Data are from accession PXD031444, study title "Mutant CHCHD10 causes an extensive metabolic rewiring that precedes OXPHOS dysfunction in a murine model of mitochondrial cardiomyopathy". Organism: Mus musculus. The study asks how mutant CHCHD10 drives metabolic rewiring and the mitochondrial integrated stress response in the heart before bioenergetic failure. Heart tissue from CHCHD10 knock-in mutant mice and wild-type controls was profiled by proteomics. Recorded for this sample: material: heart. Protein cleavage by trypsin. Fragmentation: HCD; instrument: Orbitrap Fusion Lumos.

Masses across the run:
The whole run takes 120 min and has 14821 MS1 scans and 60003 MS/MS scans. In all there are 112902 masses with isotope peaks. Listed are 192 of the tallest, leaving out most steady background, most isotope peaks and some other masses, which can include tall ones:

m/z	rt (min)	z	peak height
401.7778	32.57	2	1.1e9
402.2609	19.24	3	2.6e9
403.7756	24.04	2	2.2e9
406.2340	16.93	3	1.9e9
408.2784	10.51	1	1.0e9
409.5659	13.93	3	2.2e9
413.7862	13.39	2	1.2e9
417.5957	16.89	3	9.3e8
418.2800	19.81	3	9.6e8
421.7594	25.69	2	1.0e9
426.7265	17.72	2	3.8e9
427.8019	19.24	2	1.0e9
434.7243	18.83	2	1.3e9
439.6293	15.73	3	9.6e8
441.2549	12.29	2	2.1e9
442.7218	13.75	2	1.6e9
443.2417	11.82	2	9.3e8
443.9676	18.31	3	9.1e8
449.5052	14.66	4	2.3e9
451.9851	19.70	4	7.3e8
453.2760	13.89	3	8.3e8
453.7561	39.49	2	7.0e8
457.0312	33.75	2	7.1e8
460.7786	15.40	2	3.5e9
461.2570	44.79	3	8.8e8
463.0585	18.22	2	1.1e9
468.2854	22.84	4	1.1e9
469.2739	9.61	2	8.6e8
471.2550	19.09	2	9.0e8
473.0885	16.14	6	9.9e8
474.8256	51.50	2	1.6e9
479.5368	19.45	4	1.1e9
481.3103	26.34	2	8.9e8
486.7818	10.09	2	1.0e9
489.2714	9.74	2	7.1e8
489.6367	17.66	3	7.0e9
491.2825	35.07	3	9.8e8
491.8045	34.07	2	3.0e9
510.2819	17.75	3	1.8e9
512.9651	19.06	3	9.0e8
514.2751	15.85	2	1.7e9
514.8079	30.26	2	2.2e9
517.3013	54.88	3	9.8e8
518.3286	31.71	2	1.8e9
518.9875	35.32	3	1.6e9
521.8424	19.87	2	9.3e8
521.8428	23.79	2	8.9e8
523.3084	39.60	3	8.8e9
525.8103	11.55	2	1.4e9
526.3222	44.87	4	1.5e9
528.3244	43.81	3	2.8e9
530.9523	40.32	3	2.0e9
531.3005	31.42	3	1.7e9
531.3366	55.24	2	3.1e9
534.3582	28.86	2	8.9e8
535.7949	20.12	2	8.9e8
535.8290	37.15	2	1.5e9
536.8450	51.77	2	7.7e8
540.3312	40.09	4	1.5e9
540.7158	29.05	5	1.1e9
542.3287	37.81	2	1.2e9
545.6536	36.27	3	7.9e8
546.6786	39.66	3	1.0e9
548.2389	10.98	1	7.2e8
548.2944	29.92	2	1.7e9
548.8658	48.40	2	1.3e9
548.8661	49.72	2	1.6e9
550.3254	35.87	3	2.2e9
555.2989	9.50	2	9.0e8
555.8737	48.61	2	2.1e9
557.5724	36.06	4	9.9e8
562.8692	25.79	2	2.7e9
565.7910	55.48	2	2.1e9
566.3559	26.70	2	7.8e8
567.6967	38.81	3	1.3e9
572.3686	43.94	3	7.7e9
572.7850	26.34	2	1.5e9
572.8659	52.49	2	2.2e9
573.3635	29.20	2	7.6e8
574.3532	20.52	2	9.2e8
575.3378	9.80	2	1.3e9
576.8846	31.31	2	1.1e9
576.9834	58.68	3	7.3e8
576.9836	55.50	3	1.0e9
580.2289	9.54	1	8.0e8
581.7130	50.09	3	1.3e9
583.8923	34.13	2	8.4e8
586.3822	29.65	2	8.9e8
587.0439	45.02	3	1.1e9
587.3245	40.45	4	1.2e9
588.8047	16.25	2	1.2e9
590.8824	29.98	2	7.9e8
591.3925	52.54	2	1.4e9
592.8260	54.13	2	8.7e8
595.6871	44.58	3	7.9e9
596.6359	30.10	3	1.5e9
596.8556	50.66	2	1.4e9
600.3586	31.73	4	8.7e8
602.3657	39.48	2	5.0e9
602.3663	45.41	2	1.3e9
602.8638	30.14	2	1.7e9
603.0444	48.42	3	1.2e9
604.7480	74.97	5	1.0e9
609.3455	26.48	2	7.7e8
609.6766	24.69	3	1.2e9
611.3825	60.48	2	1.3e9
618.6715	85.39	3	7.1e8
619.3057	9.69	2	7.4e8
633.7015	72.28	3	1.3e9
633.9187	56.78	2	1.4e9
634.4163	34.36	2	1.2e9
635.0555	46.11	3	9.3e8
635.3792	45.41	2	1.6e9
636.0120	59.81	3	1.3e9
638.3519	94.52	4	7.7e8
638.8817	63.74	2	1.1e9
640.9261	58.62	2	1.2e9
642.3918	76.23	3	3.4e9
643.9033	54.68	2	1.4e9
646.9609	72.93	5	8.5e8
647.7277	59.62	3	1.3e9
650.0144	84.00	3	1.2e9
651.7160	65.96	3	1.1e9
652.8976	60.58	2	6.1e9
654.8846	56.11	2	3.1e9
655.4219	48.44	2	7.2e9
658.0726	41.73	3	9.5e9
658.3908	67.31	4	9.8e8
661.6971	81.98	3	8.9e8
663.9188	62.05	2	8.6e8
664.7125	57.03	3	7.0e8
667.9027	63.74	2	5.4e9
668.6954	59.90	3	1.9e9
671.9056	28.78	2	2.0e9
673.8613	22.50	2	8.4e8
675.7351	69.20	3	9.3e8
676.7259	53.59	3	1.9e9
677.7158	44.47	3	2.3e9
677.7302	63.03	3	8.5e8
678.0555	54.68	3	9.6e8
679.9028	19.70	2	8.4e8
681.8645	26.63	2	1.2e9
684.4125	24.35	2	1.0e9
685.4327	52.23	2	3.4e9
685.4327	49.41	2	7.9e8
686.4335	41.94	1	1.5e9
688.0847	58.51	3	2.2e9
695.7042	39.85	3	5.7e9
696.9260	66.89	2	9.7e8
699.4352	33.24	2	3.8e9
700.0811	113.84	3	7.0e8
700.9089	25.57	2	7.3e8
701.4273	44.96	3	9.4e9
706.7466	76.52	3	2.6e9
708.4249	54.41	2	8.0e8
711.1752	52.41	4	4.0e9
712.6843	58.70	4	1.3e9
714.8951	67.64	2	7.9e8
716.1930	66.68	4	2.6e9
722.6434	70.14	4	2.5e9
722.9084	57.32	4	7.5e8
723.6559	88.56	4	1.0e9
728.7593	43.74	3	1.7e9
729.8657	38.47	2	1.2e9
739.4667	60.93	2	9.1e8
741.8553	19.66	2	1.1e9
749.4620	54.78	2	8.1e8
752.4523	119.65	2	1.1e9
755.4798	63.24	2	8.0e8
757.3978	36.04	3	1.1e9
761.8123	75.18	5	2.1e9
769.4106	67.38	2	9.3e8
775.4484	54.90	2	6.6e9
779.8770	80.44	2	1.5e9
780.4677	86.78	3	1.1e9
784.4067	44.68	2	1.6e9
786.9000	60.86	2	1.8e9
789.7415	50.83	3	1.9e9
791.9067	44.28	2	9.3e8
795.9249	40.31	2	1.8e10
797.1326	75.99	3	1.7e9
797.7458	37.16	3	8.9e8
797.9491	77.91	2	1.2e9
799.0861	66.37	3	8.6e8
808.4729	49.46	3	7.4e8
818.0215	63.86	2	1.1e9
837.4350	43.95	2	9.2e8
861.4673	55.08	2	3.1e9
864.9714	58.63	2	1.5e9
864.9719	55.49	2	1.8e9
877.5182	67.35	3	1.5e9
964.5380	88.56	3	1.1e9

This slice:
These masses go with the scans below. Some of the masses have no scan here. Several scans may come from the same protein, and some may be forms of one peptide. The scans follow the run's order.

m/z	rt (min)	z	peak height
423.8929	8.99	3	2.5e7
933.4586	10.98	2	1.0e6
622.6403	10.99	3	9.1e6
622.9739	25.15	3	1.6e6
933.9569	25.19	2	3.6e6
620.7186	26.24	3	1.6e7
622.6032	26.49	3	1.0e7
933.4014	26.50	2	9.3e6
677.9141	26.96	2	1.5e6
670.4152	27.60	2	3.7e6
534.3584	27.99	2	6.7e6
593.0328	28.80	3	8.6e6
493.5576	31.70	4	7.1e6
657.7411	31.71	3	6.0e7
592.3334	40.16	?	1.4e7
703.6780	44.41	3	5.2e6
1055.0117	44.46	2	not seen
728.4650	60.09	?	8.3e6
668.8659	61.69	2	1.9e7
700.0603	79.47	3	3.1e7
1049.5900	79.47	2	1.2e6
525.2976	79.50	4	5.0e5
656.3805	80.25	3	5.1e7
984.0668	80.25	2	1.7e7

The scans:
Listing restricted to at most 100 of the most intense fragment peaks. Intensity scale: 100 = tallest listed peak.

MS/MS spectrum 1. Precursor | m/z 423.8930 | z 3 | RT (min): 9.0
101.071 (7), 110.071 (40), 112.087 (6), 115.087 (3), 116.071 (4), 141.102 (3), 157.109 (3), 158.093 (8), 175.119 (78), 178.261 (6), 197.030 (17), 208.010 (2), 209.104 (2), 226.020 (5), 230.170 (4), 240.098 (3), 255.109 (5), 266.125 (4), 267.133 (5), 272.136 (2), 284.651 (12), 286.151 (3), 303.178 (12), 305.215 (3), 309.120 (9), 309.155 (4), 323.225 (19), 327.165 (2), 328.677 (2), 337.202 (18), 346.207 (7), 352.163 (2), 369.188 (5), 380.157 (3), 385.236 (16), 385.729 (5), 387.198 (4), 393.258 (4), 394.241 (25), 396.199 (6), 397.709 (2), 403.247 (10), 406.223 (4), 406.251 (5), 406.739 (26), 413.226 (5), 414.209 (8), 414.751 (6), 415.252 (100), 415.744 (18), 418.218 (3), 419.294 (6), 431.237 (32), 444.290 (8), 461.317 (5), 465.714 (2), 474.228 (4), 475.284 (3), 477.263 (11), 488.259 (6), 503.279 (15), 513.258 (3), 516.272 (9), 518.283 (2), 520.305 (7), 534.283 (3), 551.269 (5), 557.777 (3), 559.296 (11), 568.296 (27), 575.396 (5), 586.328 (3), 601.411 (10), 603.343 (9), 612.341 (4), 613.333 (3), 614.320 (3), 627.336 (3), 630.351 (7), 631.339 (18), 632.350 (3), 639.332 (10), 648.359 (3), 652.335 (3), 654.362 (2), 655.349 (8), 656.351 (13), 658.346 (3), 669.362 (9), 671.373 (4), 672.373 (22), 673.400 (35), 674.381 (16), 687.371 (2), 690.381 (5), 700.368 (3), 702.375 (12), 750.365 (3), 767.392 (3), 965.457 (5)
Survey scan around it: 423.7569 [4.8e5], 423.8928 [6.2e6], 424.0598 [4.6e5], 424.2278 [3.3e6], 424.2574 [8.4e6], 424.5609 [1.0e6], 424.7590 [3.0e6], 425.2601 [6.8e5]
Assigned peaks: y1 at 175.119, y2 at 303.178, y3 at 431.237, y4 at 568.296, y4^2 at 284.651, y5 at 639.332, y6 at 767.392, b2 at 503.279, b3 at 631.339, b4 at 702.375, y1-H2O at 157.109, y1-NH3 at 158.093, y2-NH3 at 286.151, y3-H2O at 413.226, y3-NH3 at 414.209, y4-NH3 at 551.269, y6-NH3 at 750.365, b3-H2O at 613.333, a2 at 475.284, a3 at 603.343, a4 at 674.381, parent-NH3^3 at 418.218, imm(Q) at 101.071, imm(H) at 110.071, imm(R-NH3) at 112.087, intact tag at 305.215
ID: [TMTpro]-Q[Ammonia-loss]SQAHQQR [about even, 60%]; or [TMTpro]-QSQ[Ammonia-loss]AHQQR [less likely, 15%]
The peaks do not settle the modification site.
From: Laminin subunit alpha-2 (Lama2, Q60675), if the peptide is right

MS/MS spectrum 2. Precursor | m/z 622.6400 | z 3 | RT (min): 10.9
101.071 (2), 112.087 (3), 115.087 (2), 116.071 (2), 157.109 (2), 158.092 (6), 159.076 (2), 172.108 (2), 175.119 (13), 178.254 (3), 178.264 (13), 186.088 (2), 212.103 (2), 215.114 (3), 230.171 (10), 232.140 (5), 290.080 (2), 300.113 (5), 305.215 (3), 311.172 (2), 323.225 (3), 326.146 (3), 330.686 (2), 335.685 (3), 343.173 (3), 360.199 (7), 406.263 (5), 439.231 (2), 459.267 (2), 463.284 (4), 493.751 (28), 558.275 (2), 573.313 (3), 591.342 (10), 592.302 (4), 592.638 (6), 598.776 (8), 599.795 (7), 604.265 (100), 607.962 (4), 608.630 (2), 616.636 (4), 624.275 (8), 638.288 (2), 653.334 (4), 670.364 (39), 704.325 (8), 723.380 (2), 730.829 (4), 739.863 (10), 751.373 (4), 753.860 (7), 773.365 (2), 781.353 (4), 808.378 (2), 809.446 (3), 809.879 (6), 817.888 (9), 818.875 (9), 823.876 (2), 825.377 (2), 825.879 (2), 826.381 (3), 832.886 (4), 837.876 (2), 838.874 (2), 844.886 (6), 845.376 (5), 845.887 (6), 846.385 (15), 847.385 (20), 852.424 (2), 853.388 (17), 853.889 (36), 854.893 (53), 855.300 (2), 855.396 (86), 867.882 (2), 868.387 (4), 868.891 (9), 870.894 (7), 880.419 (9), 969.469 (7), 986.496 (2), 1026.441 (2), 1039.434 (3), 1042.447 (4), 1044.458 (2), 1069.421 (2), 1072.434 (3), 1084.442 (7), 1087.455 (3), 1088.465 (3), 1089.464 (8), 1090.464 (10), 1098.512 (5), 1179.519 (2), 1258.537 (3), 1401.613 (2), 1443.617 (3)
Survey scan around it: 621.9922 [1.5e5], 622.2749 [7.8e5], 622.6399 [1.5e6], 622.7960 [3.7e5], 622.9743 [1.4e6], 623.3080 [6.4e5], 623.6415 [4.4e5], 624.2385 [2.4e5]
Assigned peaks: y1 at 175.119, y2 at 232.140, y3 at 360.199, y4 at 459.267, y5 at 573.313, y6 at 670.364, y6^2 at 335.685, y8 at 986.496, y8^2 at 493.751, y9^2 at 558.275, y10^2 at 638.288, y12^2 at 730.829, b1 at 406.263, b2 at 463.284, b3 at 591.342, b4 at 751.373, b5 at 880.419, b7^2 at 598.776, b9^2 at 704.325, b10^2 at 753.860, b11^2 at 817.888, y1-H2O at 157.109, y1-NH3 at 158.092, y2-NH3 at 215.114, y3-NH3 at 343.173, y6-NH3 at 653.334, y8-NH3 at 969.469, y9-NH3 at 1098.512, y10-NH3 at 1258.537, y12-NH3 at 1443.617, b7-NH3 at 1179.519, a4 at 723.380, a5 at 852.424, parent-H2O^3 at 616.636, internal-PNV at 311.172, internal-PNVQ at 439.231, imm(Q) at 101.071, imm(R-NH3) at 112.087, intact tag at 305.215
ID: [TMTpro]-TGQC[Carbamidomethyl]EC[Carbamidomethyl]RPNVQGR [almost certain, 99%]
From: Laminin subunit alpha-2 (Lama2, Q60675)

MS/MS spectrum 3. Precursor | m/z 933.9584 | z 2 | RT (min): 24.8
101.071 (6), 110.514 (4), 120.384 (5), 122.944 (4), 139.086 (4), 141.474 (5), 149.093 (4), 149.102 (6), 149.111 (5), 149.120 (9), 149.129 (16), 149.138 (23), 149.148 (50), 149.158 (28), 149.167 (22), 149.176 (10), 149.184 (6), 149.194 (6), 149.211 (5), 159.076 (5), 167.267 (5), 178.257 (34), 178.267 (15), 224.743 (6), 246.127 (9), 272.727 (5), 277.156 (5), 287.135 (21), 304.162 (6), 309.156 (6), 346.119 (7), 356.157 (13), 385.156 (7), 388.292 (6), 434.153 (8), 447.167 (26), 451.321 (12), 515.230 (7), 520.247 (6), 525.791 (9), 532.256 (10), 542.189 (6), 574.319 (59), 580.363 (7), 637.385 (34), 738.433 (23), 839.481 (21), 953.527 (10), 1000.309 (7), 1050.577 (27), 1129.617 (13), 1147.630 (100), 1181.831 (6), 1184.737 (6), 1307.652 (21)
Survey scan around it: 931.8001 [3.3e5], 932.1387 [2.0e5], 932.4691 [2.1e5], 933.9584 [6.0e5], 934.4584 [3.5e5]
Assigned peaks: y1 at 451.321, y2 at 580.363, y3 at 637.385, y4 at 738.433, y5 at 839.481, y6 at 953.527, y7 at 1050.577, y7^2 at 525.791, y8 at 1147.630, y8^2 at 574.319, y9 at 1307.652, b2 at 159.076, b3 at 287.135, b4 at 447.167, y8-H2O at 1129.617, internal-PPN at 309.156, internal-GQC[Carbamidomethyl] at 346.119, internal-C[Carbamidomethyl]IC[Carbamidomethyl] at 434.153, imm(Q) at 101.071
ID: TGQC[Carbamidomethyl]IC[Carbamidomethyl]PPNTTGEK[TMTpro] [almost certain, 99%]
From: Laminin subunit alpha-2 (Lama2, Q60675)

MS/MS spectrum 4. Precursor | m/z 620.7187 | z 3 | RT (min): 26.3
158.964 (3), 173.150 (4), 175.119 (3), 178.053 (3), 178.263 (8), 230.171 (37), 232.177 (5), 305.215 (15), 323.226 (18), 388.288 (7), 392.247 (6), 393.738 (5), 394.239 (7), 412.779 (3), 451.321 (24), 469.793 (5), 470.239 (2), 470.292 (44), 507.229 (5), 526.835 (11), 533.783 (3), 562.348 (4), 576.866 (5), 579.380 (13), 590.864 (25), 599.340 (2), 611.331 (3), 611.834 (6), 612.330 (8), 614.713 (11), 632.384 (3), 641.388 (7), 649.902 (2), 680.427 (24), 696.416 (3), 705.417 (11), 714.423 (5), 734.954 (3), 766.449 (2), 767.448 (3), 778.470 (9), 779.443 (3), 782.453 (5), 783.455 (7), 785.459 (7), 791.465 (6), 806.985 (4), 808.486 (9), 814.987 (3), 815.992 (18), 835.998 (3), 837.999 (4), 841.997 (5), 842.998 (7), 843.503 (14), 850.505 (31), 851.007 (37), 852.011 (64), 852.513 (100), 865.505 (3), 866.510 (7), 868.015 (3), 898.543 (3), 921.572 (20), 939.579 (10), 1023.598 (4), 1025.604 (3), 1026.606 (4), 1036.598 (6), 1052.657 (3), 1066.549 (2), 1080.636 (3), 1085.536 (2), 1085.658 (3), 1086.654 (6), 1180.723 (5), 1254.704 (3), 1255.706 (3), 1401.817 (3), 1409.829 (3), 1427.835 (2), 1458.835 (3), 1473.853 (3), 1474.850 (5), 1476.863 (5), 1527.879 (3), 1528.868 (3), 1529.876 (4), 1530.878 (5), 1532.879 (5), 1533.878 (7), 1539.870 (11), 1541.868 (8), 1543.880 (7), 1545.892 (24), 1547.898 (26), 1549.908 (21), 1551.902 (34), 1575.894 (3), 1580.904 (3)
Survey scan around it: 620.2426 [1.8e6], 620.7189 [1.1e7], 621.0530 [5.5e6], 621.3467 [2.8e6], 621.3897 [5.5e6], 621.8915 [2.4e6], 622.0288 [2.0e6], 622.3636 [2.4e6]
Assigned peaks: y1 at 451.321, y2 at 579.380, y3 at 680.427, y4 at 808.486, y5 at 921.572, y6 at 1036.598, y7^2 at 734.954, b1 at 392.247, b2^2 at 412.779, b3 at 939.579, b3^2 at 470.292, b4 at 1052.657, b4^2 at 526.835, b5 at 1180.723, b5^2 at 590.864, b6^2 at 641.388, b7 at 1409.829, b7^2 at 705.417, y2-NH3 at 562.348, y4-NH3 at 791.465, b6-H2O^2 at 632.384, b7-H2O^2 at 696.416, parent-H2O^3 at 614.713, intact tag at 305.215
ID: [TMTpro]-SK[TMTpro]DLQTQK[TMTpro] [almost certain, 99%]
From: Laminin subunit alpha-2 (Lama2, Q60675)

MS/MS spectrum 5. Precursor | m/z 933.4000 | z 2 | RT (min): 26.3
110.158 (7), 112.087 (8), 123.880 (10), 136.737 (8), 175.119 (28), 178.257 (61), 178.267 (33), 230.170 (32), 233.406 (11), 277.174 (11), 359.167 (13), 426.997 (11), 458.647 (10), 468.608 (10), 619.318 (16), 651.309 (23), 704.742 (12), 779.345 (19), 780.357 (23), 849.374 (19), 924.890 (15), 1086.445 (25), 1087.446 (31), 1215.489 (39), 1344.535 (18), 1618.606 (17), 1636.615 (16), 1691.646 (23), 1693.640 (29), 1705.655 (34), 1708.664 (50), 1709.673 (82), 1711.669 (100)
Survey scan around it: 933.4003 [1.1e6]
Assigned peaks: y1 at 175.119, y6 at 619.318, y7 at 779.345, y9 at 1086.445, y10 at 1215.489, y11 at 1344.535, b3 at 651.309, b4 at 780.357, b6 at 1087.446, y3-NH3 at 359.167, parent-NH3^2 at 924.890, imm(R-NH3) at 112.087
ID: [TMTpro]-GC[Carbamidomethyl]EEC[Carbamidomethyl]FC[Carbamidomethyl]SGVSNR [almost certain, 99%]
From: Laminin subunit alpha-2 (Lama2, Q60675)

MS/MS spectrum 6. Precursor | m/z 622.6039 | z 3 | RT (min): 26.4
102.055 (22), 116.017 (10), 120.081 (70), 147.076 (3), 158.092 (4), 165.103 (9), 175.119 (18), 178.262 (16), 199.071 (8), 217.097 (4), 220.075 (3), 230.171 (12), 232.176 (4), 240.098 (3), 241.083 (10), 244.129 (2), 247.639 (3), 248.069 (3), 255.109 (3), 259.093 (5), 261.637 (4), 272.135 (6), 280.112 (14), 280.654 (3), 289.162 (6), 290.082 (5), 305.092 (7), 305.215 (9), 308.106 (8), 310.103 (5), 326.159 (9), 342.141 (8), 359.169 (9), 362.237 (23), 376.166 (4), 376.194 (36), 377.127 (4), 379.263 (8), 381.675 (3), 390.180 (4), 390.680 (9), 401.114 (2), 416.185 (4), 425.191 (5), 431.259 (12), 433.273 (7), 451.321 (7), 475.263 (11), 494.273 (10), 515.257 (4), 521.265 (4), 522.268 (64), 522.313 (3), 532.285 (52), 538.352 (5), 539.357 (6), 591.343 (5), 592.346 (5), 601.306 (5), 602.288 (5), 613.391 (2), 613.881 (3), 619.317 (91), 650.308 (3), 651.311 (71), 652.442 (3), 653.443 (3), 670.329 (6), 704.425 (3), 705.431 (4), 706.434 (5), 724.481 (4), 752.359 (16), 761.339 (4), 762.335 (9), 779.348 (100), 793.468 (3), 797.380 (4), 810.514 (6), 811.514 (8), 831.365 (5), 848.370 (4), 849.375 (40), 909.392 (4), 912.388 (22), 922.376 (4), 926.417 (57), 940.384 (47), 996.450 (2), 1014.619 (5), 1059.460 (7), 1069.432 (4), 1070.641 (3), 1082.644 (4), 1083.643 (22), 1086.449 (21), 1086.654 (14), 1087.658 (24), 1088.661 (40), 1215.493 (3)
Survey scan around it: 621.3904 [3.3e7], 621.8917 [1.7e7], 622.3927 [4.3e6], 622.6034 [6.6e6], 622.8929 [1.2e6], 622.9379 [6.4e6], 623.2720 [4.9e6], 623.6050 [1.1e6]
The same neutral mass as scan 5, in a different charge state and at about the same time. The peaks in common include scan 5's b3, y1, y6, y7, y9 and y10.
Assigned peaks: y1 at 175.119, y2 at 289.162, y3 at 376.194, y4 at 475.263, y5 at 532.285, y6 at 619.317, y7 at 779.348, y7^2 at 390.180, y8 at 926.417, y9 at 1086.449, y10 at 1215.493, b1 at 362.237, b2 at 522.268, b3 at 651.311, b5 at 940.384, y1-NH3 at 158.092, y2-NH3 at 272.135, y3-NH3 at 359.169, y5-NH3 at 515.257, y6-H2O at 601.306, y6-NH3 at 602.288, y7-H2O at 761.339, y8-NH3 at 909.392, b5-H2O at 922.376, a2 at 494.273, a5 at 912.388, internal-C[Carbamidomethyl]S-CO at 220.075, internal-EE-H2O at 241.083, internal-SGV at 244.129, internal-C[Carbamidomethyl]S at 248.069, internal-EE at 259.093, internal-C[Carbamidomethyl]F-CO at 280.112, internal-C[Carbamidomethyl]E at 290.082, internal-C[Carbamidomethyl]SG at 305.092, internal-C[Carbamidomethyl]F at 308.106, imm(E) at 102.055, imm(F) at 120.081, intact tag at 305.215
ID: [TMTpro]-GC[Carbamidomethyl]EEC[Carbamidomethyl]FC[Carbamidomethyl]SGVSNR [almost certain, 99%]
From: Laminin subunit alpha-2 (Lama2, Q60675)

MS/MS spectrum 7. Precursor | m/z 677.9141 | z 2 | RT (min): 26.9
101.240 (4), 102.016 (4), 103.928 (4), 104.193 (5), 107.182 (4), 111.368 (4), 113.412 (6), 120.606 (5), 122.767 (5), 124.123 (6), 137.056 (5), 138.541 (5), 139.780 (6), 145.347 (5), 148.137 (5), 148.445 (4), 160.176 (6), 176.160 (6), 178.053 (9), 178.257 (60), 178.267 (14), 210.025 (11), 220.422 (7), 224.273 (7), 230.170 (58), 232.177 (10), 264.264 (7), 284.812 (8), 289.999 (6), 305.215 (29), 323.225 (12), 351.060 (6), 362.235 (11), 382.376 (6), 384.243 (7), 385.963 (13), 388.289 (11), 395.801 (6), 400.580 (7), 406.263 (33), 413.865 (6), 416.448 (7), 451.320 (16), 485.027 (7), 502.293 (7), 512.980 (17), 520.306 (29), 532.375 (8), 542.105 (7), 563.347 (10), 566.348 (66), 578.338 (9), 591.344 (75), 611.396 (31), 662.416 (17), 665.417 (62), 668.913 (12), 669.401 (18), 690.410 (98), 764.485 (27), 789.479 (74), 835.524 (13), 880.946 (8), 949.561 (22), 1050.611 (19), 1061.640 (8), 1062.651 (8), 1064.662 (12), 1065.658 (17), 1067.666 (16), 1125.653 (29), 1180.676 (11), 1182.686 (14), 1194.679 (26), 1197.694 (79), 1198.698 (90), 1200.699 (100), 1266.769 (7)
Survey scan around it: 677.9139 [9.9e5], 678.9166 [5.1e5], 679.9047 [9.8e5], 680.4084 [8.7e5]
Assigned peaks: y2 at 566.348, y3 at 665.417, y4 at 764.485, y5 at 835.524, y6 at 949.561, b1 at 406.263, b2 at 520.306, b3 at 591.344, b4 at 690.410, b5 at 789.479, b6^2 at 611.396, b2-H2O at 502.293, a3 at 563.347, a4 at 662.416, parent-H2O^2 at 668.913, parent-NH3^2 at 669.401, intact tag at 305.215
ID: [TMTpro]-TNAVVK[TMTpro]D [almost certain, 99%]
From: Laminin subunit alpha-2 (Lama2, Q60675)

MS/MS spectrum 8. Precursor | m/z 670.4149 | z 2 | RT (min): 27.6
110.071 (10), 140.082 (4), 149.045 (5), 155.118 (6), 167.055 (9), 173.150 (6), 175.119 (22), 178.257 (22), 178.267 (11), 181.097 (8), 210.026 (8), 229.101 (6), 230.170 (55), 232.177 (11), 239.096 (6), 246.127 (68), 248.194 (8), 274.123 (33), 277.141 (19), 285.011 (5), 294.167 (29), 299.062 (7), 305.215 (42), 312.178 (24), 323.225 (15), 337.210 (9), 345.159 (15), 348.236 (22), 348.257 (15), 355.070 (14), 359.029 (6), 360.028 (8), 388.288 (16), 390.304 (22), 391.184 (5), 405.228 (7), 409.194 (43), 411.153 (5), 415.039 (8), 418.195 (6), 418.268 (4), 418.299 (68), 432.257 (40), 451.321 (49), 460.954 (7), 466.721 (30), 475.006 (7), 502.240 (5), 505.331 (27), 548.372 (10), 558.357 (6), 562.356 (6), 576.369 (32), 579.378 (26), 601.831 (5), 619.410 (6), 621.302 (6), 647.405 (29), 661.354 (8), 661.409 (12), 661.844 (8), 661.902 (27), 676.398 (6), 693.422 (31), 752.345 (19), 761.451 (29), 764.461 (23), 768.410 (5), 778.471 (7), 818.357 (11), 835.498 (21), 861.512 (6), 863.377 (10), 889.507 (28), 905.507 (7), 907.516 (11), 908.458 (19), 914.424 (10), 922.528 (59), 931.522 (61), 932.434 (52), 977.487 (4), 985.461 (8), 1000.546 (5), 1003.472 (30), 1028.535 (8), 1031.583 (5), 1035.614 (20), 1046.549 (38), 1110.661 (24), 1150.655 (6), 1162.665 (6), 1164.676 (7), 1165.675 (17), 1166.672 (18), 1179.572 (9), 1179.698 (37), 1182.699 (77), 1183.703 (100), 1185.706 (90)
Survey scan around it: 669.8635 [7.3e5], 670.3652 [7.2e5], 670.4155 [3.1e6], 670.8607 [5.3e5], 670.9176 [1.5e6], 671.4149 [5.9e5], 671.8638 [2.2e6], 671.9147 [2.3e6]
Assigned peaks: y1 at 451.321, y2 at 579.378, y3 at 693.422, y4 at 764.461, y5 at 835.498, y6 at 922.528, b1 at 418.299, b2 at 505.331, b3 at 576.369, b4 at 647.405, b5 at 761.451, b6 at 889.507, y2-NH3 at 562.356, y3-NH3 at 676.398, y6-NH3 at 905.507, b3-H2O at 558.357, a1 at 390.304, a3 at 548.372, a4 at 619.410, a6 at 861.512, parent-H2O^2 at 661.409, parent-NH3^2 at 661.902, intact tag at 305.215
ID: [TMTpro]-LSAANQK[TMTpro] [almost certain, 99%]
From: Laminin subunit alpha-2 (Lama2, Q60675) (or a close relative)

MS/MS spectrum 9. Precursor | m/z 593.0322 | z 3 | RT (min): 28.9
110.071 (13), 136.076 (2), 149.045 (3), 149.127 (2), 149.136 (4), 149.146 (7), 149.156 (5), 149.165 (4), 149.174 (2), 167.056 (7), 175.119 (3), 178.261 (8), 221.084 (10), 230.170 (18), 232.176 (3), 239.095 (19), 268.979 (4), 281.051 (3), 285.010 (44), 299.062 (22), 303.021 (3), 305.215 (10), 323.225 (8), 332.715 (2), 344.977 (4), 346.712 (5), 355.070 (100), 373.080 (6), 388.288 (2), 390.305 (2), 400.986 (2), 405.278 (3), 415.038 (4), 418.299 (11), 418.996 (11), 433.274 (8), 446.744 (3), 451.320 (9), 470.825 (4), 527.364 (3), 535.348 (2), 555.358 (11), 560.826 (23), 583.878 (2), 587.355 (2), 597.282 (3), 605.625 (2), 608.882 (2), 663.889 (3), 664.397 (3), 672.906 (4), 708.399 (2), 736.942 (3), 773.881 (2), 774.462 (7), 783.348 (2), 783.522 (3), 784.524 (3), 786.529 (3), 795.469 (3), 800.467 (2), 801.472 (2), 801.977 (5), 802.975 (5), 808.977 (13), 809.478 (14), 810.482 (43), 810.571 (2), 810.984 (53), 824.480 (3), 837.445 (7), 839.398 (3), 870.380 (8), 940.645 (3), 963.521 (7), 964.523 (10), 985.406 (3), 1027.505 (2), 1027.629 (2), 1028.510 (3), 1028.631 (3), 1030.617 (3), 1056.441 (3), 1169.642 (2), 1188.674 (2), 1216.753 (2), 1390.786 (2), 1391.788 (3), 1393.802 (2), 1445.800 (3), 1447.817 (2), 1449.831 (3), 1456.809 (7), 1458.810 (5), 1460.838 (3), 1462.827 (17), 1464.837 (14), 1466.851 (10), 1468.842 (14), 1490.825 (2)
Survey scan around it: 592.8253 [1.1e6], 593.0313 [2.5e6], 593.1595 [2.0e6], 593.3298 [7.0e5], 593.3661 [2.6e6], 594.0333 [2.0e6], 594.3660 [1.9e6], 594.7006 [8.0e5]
Assigned peaks: y1 at 451.320, y3 at 940.645, y3^2 at 470.825, y4^2 at 535.348, y5 at 1216.753, y5^2 at 608.882, y6^2 at 672.906, b1 at 433.274, b3 at 708.399, b4 at 837.445, b6^2 at 663.889, y6-NH3^2 at 664.397, a1 at 405.278, parent-NH3^3 at 587.355, intact tag at 305.215
ID: [TMTpro]-QQFEGK[TMTpro]K[TMTpro] [about even, 50%]
From: Laminin subunit alpha-2 (Lama2, Q60675), if the peptide is right

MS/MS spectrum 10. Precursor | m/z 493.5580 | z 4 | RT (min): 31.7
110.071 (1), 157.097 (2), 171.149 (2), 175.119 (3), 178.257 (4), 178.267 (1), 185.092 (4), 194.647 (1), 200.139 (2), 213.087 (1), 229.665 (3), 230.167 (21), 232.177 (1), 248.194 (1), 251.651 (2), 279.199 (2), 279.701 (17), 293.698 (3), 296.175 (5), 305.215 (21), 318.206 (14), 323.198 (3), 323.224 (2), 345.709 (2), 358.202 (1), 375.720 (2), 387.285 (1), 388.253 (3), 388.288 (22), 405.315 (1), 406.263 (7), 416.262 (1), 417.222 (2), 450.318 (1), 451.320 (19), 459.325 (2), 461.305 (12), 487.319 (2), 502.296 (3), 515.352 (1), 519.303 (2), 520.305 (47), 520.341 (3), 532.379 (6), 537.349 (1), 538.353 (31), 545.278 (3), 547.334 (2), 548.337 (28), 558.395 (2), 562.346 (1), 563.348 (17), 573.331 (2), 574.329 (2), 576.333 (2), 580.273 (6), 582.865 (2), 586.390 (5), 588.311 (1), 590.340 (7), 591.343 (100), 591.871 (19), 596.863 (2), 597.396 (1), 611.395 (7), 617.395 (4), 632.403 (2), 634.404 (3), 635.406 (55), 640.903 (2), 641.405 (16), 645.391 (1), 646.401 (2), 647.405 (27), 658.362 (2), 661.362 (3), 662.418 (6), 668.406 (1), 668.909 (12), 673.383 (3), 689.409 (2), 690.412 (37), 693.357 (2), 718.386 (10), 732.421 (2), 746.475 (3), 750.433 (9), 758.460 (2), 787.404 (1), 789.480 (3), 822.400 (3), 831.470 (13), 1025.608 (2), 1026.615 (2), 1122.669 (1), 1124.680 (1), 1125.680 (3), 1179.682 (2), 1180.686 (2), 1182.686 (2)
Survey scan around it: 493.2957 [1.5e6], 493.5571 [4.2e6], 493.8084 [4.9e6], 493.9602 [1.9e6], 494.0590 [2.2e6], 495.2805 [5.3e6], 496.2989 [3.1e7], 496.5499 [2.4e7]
Relative to scan 7, this peptide measures about 616.39 Da heavier. Shared peaks include that scan's b1, b2, b3, b4, b5 and b6^2.
Assigned peaks: y1 at 451.320, y2 at 538.353, y3 at 635.406, y3^2 at 318.206, y4 at 750.433, y4^2 at 375.720, y5^2 at 591.871, y6^2 at 641.405, b1 at 406.263, b2 at 520.305, b3 at 591.343, b4 at 690.412, b5 at 789.480, b6^2 at 611.395, b7^2 at 668.909, y2-H2O at 520.341, y3-H2O at 617.395, y4-H2O at 732.421, y5-H2O^2 at 582.865, y6-H2O^2 at 632.403, b2-H2O at 502.296, b3-H2O at 573.331, b4-NH3 at 673.383, a3 at 563.348, a4 at 662.418, internal-PS-CO at 157.097, internal-PS at 185.092, internal-DP at 213.087, internal-VK[TMTpro] at 532.379, internal-K[TMTpro]D at 548.337, internal-K[TMTpro]DP at 645.391, internal-VK[TMTpro]D at 647.405, internal-VVK[TMTpro]D at 746.475, intact tag at 305.215
ID: [TMTpro]-TNAVVK[TMTpro]DPSK[TMTpro] [almost certain, 99%]
From: Laminin subunit alpha-2 (Lama2, Q60675)

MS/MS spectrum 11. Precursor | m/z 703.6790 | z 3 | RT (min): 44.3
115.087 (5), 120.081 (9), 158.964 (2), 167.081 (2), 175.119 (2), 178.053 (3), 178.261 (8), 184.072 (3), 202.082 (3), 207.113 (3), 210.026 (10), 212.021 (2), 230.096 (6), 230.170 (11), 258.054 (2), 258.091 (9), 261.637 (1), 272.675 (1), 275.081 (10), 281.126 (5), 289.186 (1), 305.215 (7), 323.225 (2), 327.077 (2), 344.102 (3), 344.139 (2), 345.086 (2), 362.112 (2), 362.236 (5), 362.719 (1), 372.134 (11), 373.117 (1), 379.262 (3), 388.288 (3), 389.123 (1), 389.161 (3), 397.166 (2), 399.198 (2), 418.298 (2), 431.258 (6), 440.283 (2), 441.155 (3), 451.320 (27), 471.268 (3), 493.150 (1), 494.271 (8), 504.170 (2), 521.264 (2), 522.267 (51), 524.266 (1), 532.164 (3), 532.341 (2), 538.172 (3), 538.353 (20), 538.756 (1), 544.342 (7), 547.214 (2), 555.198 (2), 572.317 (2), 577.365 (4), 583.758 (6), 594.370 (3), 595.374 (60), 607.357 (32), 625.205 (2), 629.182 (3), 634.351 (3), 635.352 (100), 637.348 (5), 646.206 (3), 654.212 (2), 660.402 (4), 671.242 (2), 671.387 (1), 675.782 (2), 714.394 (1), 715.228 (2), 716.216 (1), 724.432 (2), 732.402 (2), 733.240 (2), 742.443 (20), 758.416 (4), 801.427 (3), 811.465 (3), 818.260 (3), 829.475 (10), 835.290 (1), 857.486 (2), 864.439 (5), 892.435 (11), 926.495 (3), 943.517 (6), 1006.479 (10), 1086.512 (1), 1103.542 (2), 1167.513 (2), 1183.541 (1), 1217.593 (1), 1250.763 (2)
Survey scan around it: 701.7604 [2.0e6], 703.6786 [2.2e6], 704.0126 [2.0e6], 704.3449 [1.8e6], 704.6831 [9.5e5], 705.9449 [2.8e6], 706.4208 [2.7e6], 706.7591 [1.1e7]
Assigned peaks: y1 at 451.320, y2 at 538.353, y3 at 595.374, y4 at 742.443, y5 at 829.475, y6 at 943.517, y7 at 1103.542, y8 at 1217.593, b1 at 362.236, b2 at 522.267, b3 at 635.352, b4 at 732.402, b5 at 892.435, b6 at 1006.479, y3-H2O at 577.365, y3-H2O^2 at 289.186, y4-H2O at 724.432, y4-H2O^2 at 362.719, y5-H2O at 811.465, y6-NH3 at 926.495, b4-H2O at 714.394, a2 at 494.271, a3 at 607.357, a5 at 864.439, internal-NS-H2O at 184.072, internal-NS at 202.082, internal-PC[Carbamidomethyl]-CO at 230.096, internal-PC[Carbamidomethyl] at 258.091, internal-C[Carbamidomethyl]N at 275.081, internal-C[Carbamidomethyl]NS-H2O at 344.102, internal-C[Carbamidomethyl]NS at 362.112, internal-PC[Carbamidomethyl]N at 372.134, internal-NC[Carbamidomethyl]N at 389.123, internal-PC[Carbamidomethyl]NC[Carbamidomethyl] at 532.164, internal-PC[Carbamidomethyl]NC[Carbamidomethyl]N at 646.206, internal-PC[Carbamidomethyl]NC[Carbamidomethyl]NS at 733.240, imm(F) at 120.081, intact tag at 305.215
ID: [TMTpro]-GC[Carbamidomethyl]LPC[Carbamidomethyl]NC[Carbamidomethyl]NSFGSK[TMTpro] [almost certain, 99%]
From: Laminin subunit alpha-2 (Lama2, Q60675)

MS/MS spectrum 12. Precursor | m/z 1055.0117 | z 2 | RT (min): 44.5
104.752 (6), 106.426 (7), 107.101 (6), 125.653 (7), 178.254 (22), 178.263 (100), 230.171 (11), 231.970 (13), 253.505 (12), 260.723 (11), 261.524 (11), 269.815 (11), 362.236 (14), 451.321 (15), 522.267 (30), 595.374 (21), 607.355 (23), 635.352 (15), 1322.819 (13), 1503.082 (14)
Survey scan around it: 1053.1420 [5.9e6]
Same neutral mass as scan 11, in a different charge state and at about the same time. Shared peaks include that scan's b1, b2, b3, y1 and y3.
Assigned peaks: y1 at 451.321, y3 at 595.374, b1 at 362.236, b2 at 522.267, b3 at 635.352, a3 at 607.355
ID: [TMTpro]-GC[Carbamidomethyl]LPC[Carbamidomethyl]NC[Carbamidomethyl]NSFGSK[TMTpro] [highly likely, 90%]
From: Laminin subunit alpha-2 (Lama2, Q60675)

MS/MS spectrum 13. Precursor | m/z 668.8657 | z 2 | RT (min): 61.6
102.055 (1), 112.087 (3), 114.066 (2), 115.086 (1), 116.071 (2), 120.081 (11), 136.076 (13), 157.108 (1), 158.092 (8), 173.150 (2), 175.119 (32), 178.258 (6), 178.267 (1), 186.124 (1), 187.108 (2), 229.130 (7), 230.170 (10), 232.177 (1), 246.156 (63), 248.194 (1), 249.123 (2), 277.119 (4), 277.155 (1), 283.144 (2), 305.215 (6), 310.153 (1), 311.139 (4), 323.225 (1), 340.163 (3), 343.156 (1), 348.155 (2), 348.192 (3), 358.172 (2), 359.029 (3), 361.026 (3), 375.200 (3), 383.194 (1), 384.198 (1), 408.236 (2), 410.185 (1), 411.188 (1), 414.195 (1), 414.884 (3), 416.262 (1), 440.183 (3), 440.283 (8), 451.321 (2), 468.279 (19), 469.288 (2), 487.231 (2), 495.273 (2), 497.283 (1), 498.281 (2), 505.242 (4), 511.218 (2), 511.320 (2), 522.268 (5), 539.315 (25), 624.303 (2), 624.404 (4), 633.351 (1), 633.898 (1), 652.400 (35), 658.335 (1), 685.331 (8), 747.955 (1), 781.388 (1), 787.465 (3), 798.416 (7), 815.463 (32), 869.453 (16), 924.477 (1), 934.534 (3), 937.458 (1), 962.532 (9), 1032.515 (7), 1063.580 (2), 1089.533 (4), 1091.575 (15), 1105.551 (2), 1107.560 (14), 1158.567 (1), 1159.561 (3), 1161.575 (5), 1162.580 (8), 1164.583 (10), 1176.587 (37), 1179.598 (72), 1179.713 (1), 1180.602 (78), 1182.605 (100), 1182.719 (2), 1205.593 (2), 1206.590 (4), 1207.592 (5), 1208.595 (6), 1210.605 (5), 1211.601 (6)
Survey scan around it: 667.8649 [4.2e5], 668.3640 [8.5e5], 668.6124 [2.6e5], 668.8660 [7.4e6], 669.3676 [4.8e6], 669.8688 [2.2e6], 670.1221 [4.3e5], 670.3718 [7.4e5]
Assigned peaks: y1 at 175.119, y2 at 246.156, y3 at 375.200, y4 at 522.268, y5 at 685.331, y6 at 798.416, y7 at 869.453, b1 at 468.279, b2 at 539.315, b3 at 652.400, b4 at 815.463, b5 at 962.532, b6 at 1091.575, y1-H2O at 157.108, y1-NH3 at 158.092, y2-NH3 at 229.130, y3-NH3 at 358.172, y4-NH3 at 505.242, y6-NH3 at 781.388, a1 at 440.283, a2 at 511.320, a3 at 624.404, a4 at 787.465, a5 at 934.534, a6 at 1063.580, internal-FE-CO at 249.123, internal-FE at 277.119, internal-IY at 277.155, internal-YF-CO at 283.144, internal-YF at 311.139, internal-FEA at 348.155, internal-AIY at 348.192, internal-YFE at 440.183, internal-YFEA at 511.218, imm(E) at 102.055, imm(R-NH3) at 112.087, imm(F) at 120.081, imm(Y) at 136.076, intact tag at 305.215
ID: [TMTpro]-YAIYFEAR [almost certain, 99%]
From: Laminin subunit alpha-2 (Lama2, Q60675)

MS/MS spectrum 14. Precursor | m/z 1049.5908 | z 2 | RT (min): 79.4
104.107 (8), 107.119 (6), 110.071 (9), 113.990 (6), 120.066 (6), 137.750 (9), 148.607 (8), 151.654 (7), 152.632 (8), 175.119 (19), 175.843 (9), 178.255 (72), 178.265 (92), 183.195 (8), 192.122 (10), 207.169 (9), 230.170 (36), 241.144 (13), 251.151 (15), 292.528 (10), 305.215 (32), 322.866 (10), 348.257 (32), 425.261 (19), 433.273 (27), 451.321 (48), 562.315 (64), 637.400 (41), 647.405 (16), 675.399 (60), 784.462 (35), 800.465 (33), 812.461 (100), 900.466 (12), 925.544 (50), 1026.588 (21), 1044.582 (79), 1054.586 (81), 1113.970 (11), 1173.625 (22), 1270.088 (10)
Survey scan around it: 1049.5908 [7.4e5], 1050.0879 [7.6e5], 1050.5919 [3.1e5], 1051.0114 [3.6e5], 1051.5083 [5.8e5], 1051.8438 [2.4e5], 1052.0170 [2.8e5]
Assigned peaks: y1 at 451.321, y2 at 637.400, y3 at 800.465, y5 at 1044.582, y6 at 1173.625, b1 at 433.273, b2 at 562.315, b3 at 675.399, b4 at 812.461, b5 at 925.544, b6 at 1054.586, a3 at 647.405, a4 at 784.462, a6 at 1026.588, internal-LH at 251.151, imm(H) at 110.071, intact tag at 305.215
ID: [TMTpro]-QELHLEPFYWK[TMTpro] [almost certain, 99%]
From: Laminin subunit alpha-2 (Lama2, Q60675)

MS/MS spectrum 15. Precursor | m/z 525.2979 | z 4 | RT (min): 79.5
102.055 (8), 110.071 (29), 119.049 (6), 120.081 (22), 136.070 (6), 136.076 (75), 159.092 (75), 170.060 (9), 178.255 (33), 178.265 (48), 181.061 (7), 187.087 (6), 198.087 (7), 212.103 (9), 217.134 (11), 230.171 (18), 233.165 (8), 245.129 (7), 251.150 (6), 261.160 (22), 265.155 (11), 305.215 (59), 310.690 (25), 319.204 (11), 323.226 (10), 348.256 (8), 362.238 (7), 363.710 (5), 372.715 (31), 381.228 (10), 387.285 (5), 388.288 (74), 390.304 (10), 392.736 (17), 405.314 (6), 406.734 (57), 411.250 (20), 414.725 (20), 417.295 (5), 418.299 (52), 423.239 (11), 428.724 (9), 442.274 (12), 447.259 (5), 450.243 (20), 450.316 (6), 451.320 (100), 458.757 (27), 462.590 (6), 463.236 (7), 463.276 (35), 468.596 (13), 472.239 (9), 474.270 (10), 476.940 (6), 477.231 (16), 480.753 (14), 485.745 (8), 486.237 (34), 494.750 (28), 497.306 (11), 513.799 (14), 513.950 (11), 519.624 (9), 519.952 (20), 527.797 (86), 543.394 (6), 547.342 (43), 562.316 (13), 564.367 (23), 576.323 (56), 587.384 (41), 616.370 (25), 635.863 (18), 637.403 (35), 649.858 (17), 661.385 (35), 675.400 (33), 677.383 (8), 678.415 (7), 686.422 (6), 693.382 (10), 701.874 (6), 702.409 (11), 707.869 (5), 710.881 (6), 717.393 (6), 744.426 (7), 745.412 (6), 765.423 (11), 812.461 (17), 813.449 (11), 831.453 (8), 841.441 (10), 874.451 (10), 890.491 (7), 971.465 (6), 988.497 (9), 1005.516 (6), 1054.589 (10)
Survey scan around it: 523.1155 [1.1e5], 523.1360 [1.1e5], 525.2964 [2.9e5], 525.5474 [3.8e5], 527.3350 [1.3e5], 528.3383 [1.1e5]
Same neutral mass as scan 14, in a different charge state and at about the same time. Recurring here: that scan's b2, b3, b4, b6, y1 and y2.
Assigned peaks: y1 at 451.320, y2 at 637.403, y2^2 at 319.204, y4^2 at 474.270, b2 at 562.316, b3 at 675.400, b4 at 812.461, b4^2 at 406.734, b5^2 at 463.276, b6 at 1054.589, b6^2 at 527.797, b7^2 at 576.323, b8^2 at 649.858, y2-NH3^2 at 310.690, imm(E) at 102.055, imm(H) at 110.071, imm(F) at 120.081, imm(Y) at 136.076, imm(W) at 159.092, intact tag at 305.215
ID: [TMTpro]-QELHLEPFYWK[TMTpro] [almost certain, 99%]
From: Laminin subunit alpha-2 (Lama2, Q60675)

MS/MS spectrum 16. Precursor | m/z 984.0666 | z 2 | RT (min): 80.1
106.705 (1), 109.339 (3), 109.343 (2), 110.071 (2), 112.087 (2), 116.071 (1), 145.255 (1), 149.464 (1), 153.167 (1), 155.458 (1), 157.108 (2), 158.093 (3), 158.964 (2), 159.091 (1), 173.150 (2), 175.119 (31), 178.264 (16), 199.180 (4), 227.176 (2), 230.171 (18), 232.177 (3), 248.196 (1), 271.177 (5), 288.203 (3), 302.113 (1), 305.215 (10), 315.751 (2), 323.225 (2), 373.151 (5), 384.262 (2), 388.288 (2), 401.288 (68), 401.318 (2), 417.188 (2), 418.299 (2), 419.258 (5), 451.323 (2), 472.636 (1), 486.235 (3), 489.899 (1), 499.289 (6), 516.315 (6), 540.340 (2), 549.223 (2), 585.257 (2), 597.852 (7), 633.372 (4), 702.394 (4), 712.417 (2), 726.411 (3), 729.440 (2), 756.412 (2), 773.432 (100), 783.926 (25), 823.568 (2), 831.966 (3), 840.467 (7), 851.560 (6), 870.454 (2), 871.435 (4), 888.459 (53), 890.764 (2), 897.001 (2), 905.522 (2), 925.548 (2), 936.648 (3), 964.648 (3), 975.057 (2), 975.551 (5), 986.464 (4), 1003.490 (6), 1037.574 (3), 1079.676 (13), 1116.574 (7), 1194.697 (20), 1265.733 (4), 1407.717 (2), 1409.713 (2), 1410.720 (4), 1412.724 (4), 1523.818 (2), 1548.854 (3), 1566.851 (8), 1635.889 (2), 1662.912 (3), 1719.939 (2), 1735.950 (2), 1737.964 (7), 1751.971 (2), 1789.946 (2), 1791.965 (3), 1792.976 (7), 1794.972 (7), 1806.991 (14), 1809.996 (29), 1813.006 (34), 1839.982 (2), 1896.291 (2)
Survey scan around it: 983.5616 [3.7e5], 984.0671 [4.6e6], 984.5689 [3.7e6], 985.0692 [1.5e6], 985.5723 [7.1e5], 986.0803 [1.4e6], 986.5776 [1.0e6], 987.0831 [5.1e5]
Assigned peaks: y1 at 175.119, y2 at 288.203, y3 at 401.288, y4 at 516.315, y5 at 702.394, y6 at 773.432, y7 at 888.459, y8 at 1003.490, y9 at 1116.574, b1 at 419.258, b2 at 851.560, b3 at 964.648, b4 at 1079.676, b5 at 1194.697, b5^2 at 597.852, b6 at 1265.733, b6^2 at 633.372, b7^2 at 726.411, b8 at 1566.851, b8^2 at 783.926, b9^2 at 840.467, b10^2 at 897.001, y1-H2O at 157.108, y1-NH3 at 158.093, y2-NH3 at 271.177, y3-NH3 at 384.262, y4-NH3 at 499.289, y6-NH3 at 756.412, y7-H2O at 870.454, y7-NH3 at 871.435, y8-NH3 at 986.464, b9-NH3 at 1662.912, a2 at 823.568, a3 at 936.648, parent-H2O^2 at 975.057, parent-NH3^2 at 975.551, internal-LL-CO at 199.180, internal-LL at 227.176, internal-WD at 302.113, internal-DAW at 373.151, internal-AWDL at 486.235, imm(R-NH3) at 112.087, imm(W) at 159.091, intact tag at 305.215
ID: [TMTpro]-NK[TMTpro]LDDAWDLLR [almost certain, 99%]
From: Laminin subunit alpha-2 (Lama2, Q60675)

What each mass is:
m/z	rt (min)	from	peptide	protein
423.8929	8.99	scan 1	[TMTpro]-Q[Ammonia-loss]SQAHQQR (uncertain)	Lama2, if the peptide is right
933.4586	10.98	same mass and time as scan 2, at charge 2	[TMTpro]-TGQC[Carbamidomethyl]EC[Carbamidomethyl]RPNVQGR	Lama2
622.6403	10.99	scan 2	[TMTpro]-TGQC[Carbamidomethyl]EC[Carbamidomethyl]RPNVQGR	Lama2
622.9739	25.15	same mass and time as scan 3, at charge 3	TGQC[Carbamidomethyl]IC[Carbamidomethyl]PPNTTGEK[TMTpro]	Lama2
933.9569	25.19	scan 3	TGQC[Carbamidomethyl]IC[Carbamidomethyl]PPNTTGEK[TMTpro]	Lama2
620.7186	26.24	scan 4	[TMTpro]-SK[TMTpro]DLQTQK[TMTpro]	Lama2
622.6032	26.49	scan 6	[TMTpro]-GC[Carbamidomethyl]EEC[Carbamidomethyl]FC[Carbamidomethyl]SGVSNR	Lama2
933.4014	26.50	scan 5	[TMTpro]-GC[Carbamidomethyl]EEC[Carbamidomethyl]FC[Carbamidomethyl]SGVSNR	Lama2
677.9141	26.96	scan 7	[TMTpro]-TNAVVK[TMTpro]D	Lama2
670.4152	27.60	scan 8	[TMTpro]-LSAANQK[TMTpro]	Lama2 (or a close relative)
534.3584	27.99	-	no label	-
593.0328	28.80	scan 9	[TMTpro]-QQFEGK[TMTpro]K[TMTpro] (uncertain)	Lama2, if the peptide is right
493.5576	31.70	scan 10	[TMTpro]-TNAVVK[TMTpro]DPSK[TMTpro]	Lama2
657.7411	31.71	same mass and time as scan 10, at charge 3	[TMTpro]-TNAVVK[TMTpro]DPSK[TMTpro]	Lama2
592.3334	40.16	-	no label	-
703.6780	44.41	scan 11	[TMTpro]-GC[Carbamidomethyl]LPC[Carbamidomethyl]NC[Carbamidomethyl]NSFGSK[TMTpro]	Lama2
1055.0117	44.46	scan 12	[TMTpro]-GC[Carbamidomethyl]LPC[Carbamidomethyl]NC[Carbamidomethyl]NSFGSK[TMTpro]	Lama2
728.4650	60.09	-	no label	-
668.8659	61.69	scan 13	[TMTpro]-YAIYFEAR	Lama2
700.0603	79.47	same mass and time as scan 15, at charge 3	[TMTpro]-QELHLEPFYWK[TMTpro]	Lama2
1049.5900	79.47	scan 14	[TMTpro]-QELHLEPFYWK[TMTpro]	Lama2
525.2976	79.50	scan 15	[TMTpro]-QELHLEPFYWK[TMTpro]	Lama2
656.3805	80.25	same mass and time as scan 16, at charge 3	[TMTpro]-NK[TMTpro]LDDAWDLLR	Lama2
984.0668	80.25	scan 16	[TMTpro]-NK[TMTpro]LDDAWDLLR	Lama2

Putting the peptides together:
- Scans 2, 3, 4, 5, 6, 7, 8, 10, 11, 12, 13, 14, 15 and 16: 11 peptides of Laminin subunit alpha-2 (Lama2, Q60675). These scans cover residues 510-522, 930-942, 959-971, 1023-1036, 1222-1232, 1251-1258, 1726-1733, 1777-1787, 1799-1805 and 2075-2084 of its 3118 residues. 1 of the peptides could also come from a close relative. Scans 1 and 9 may belong here too.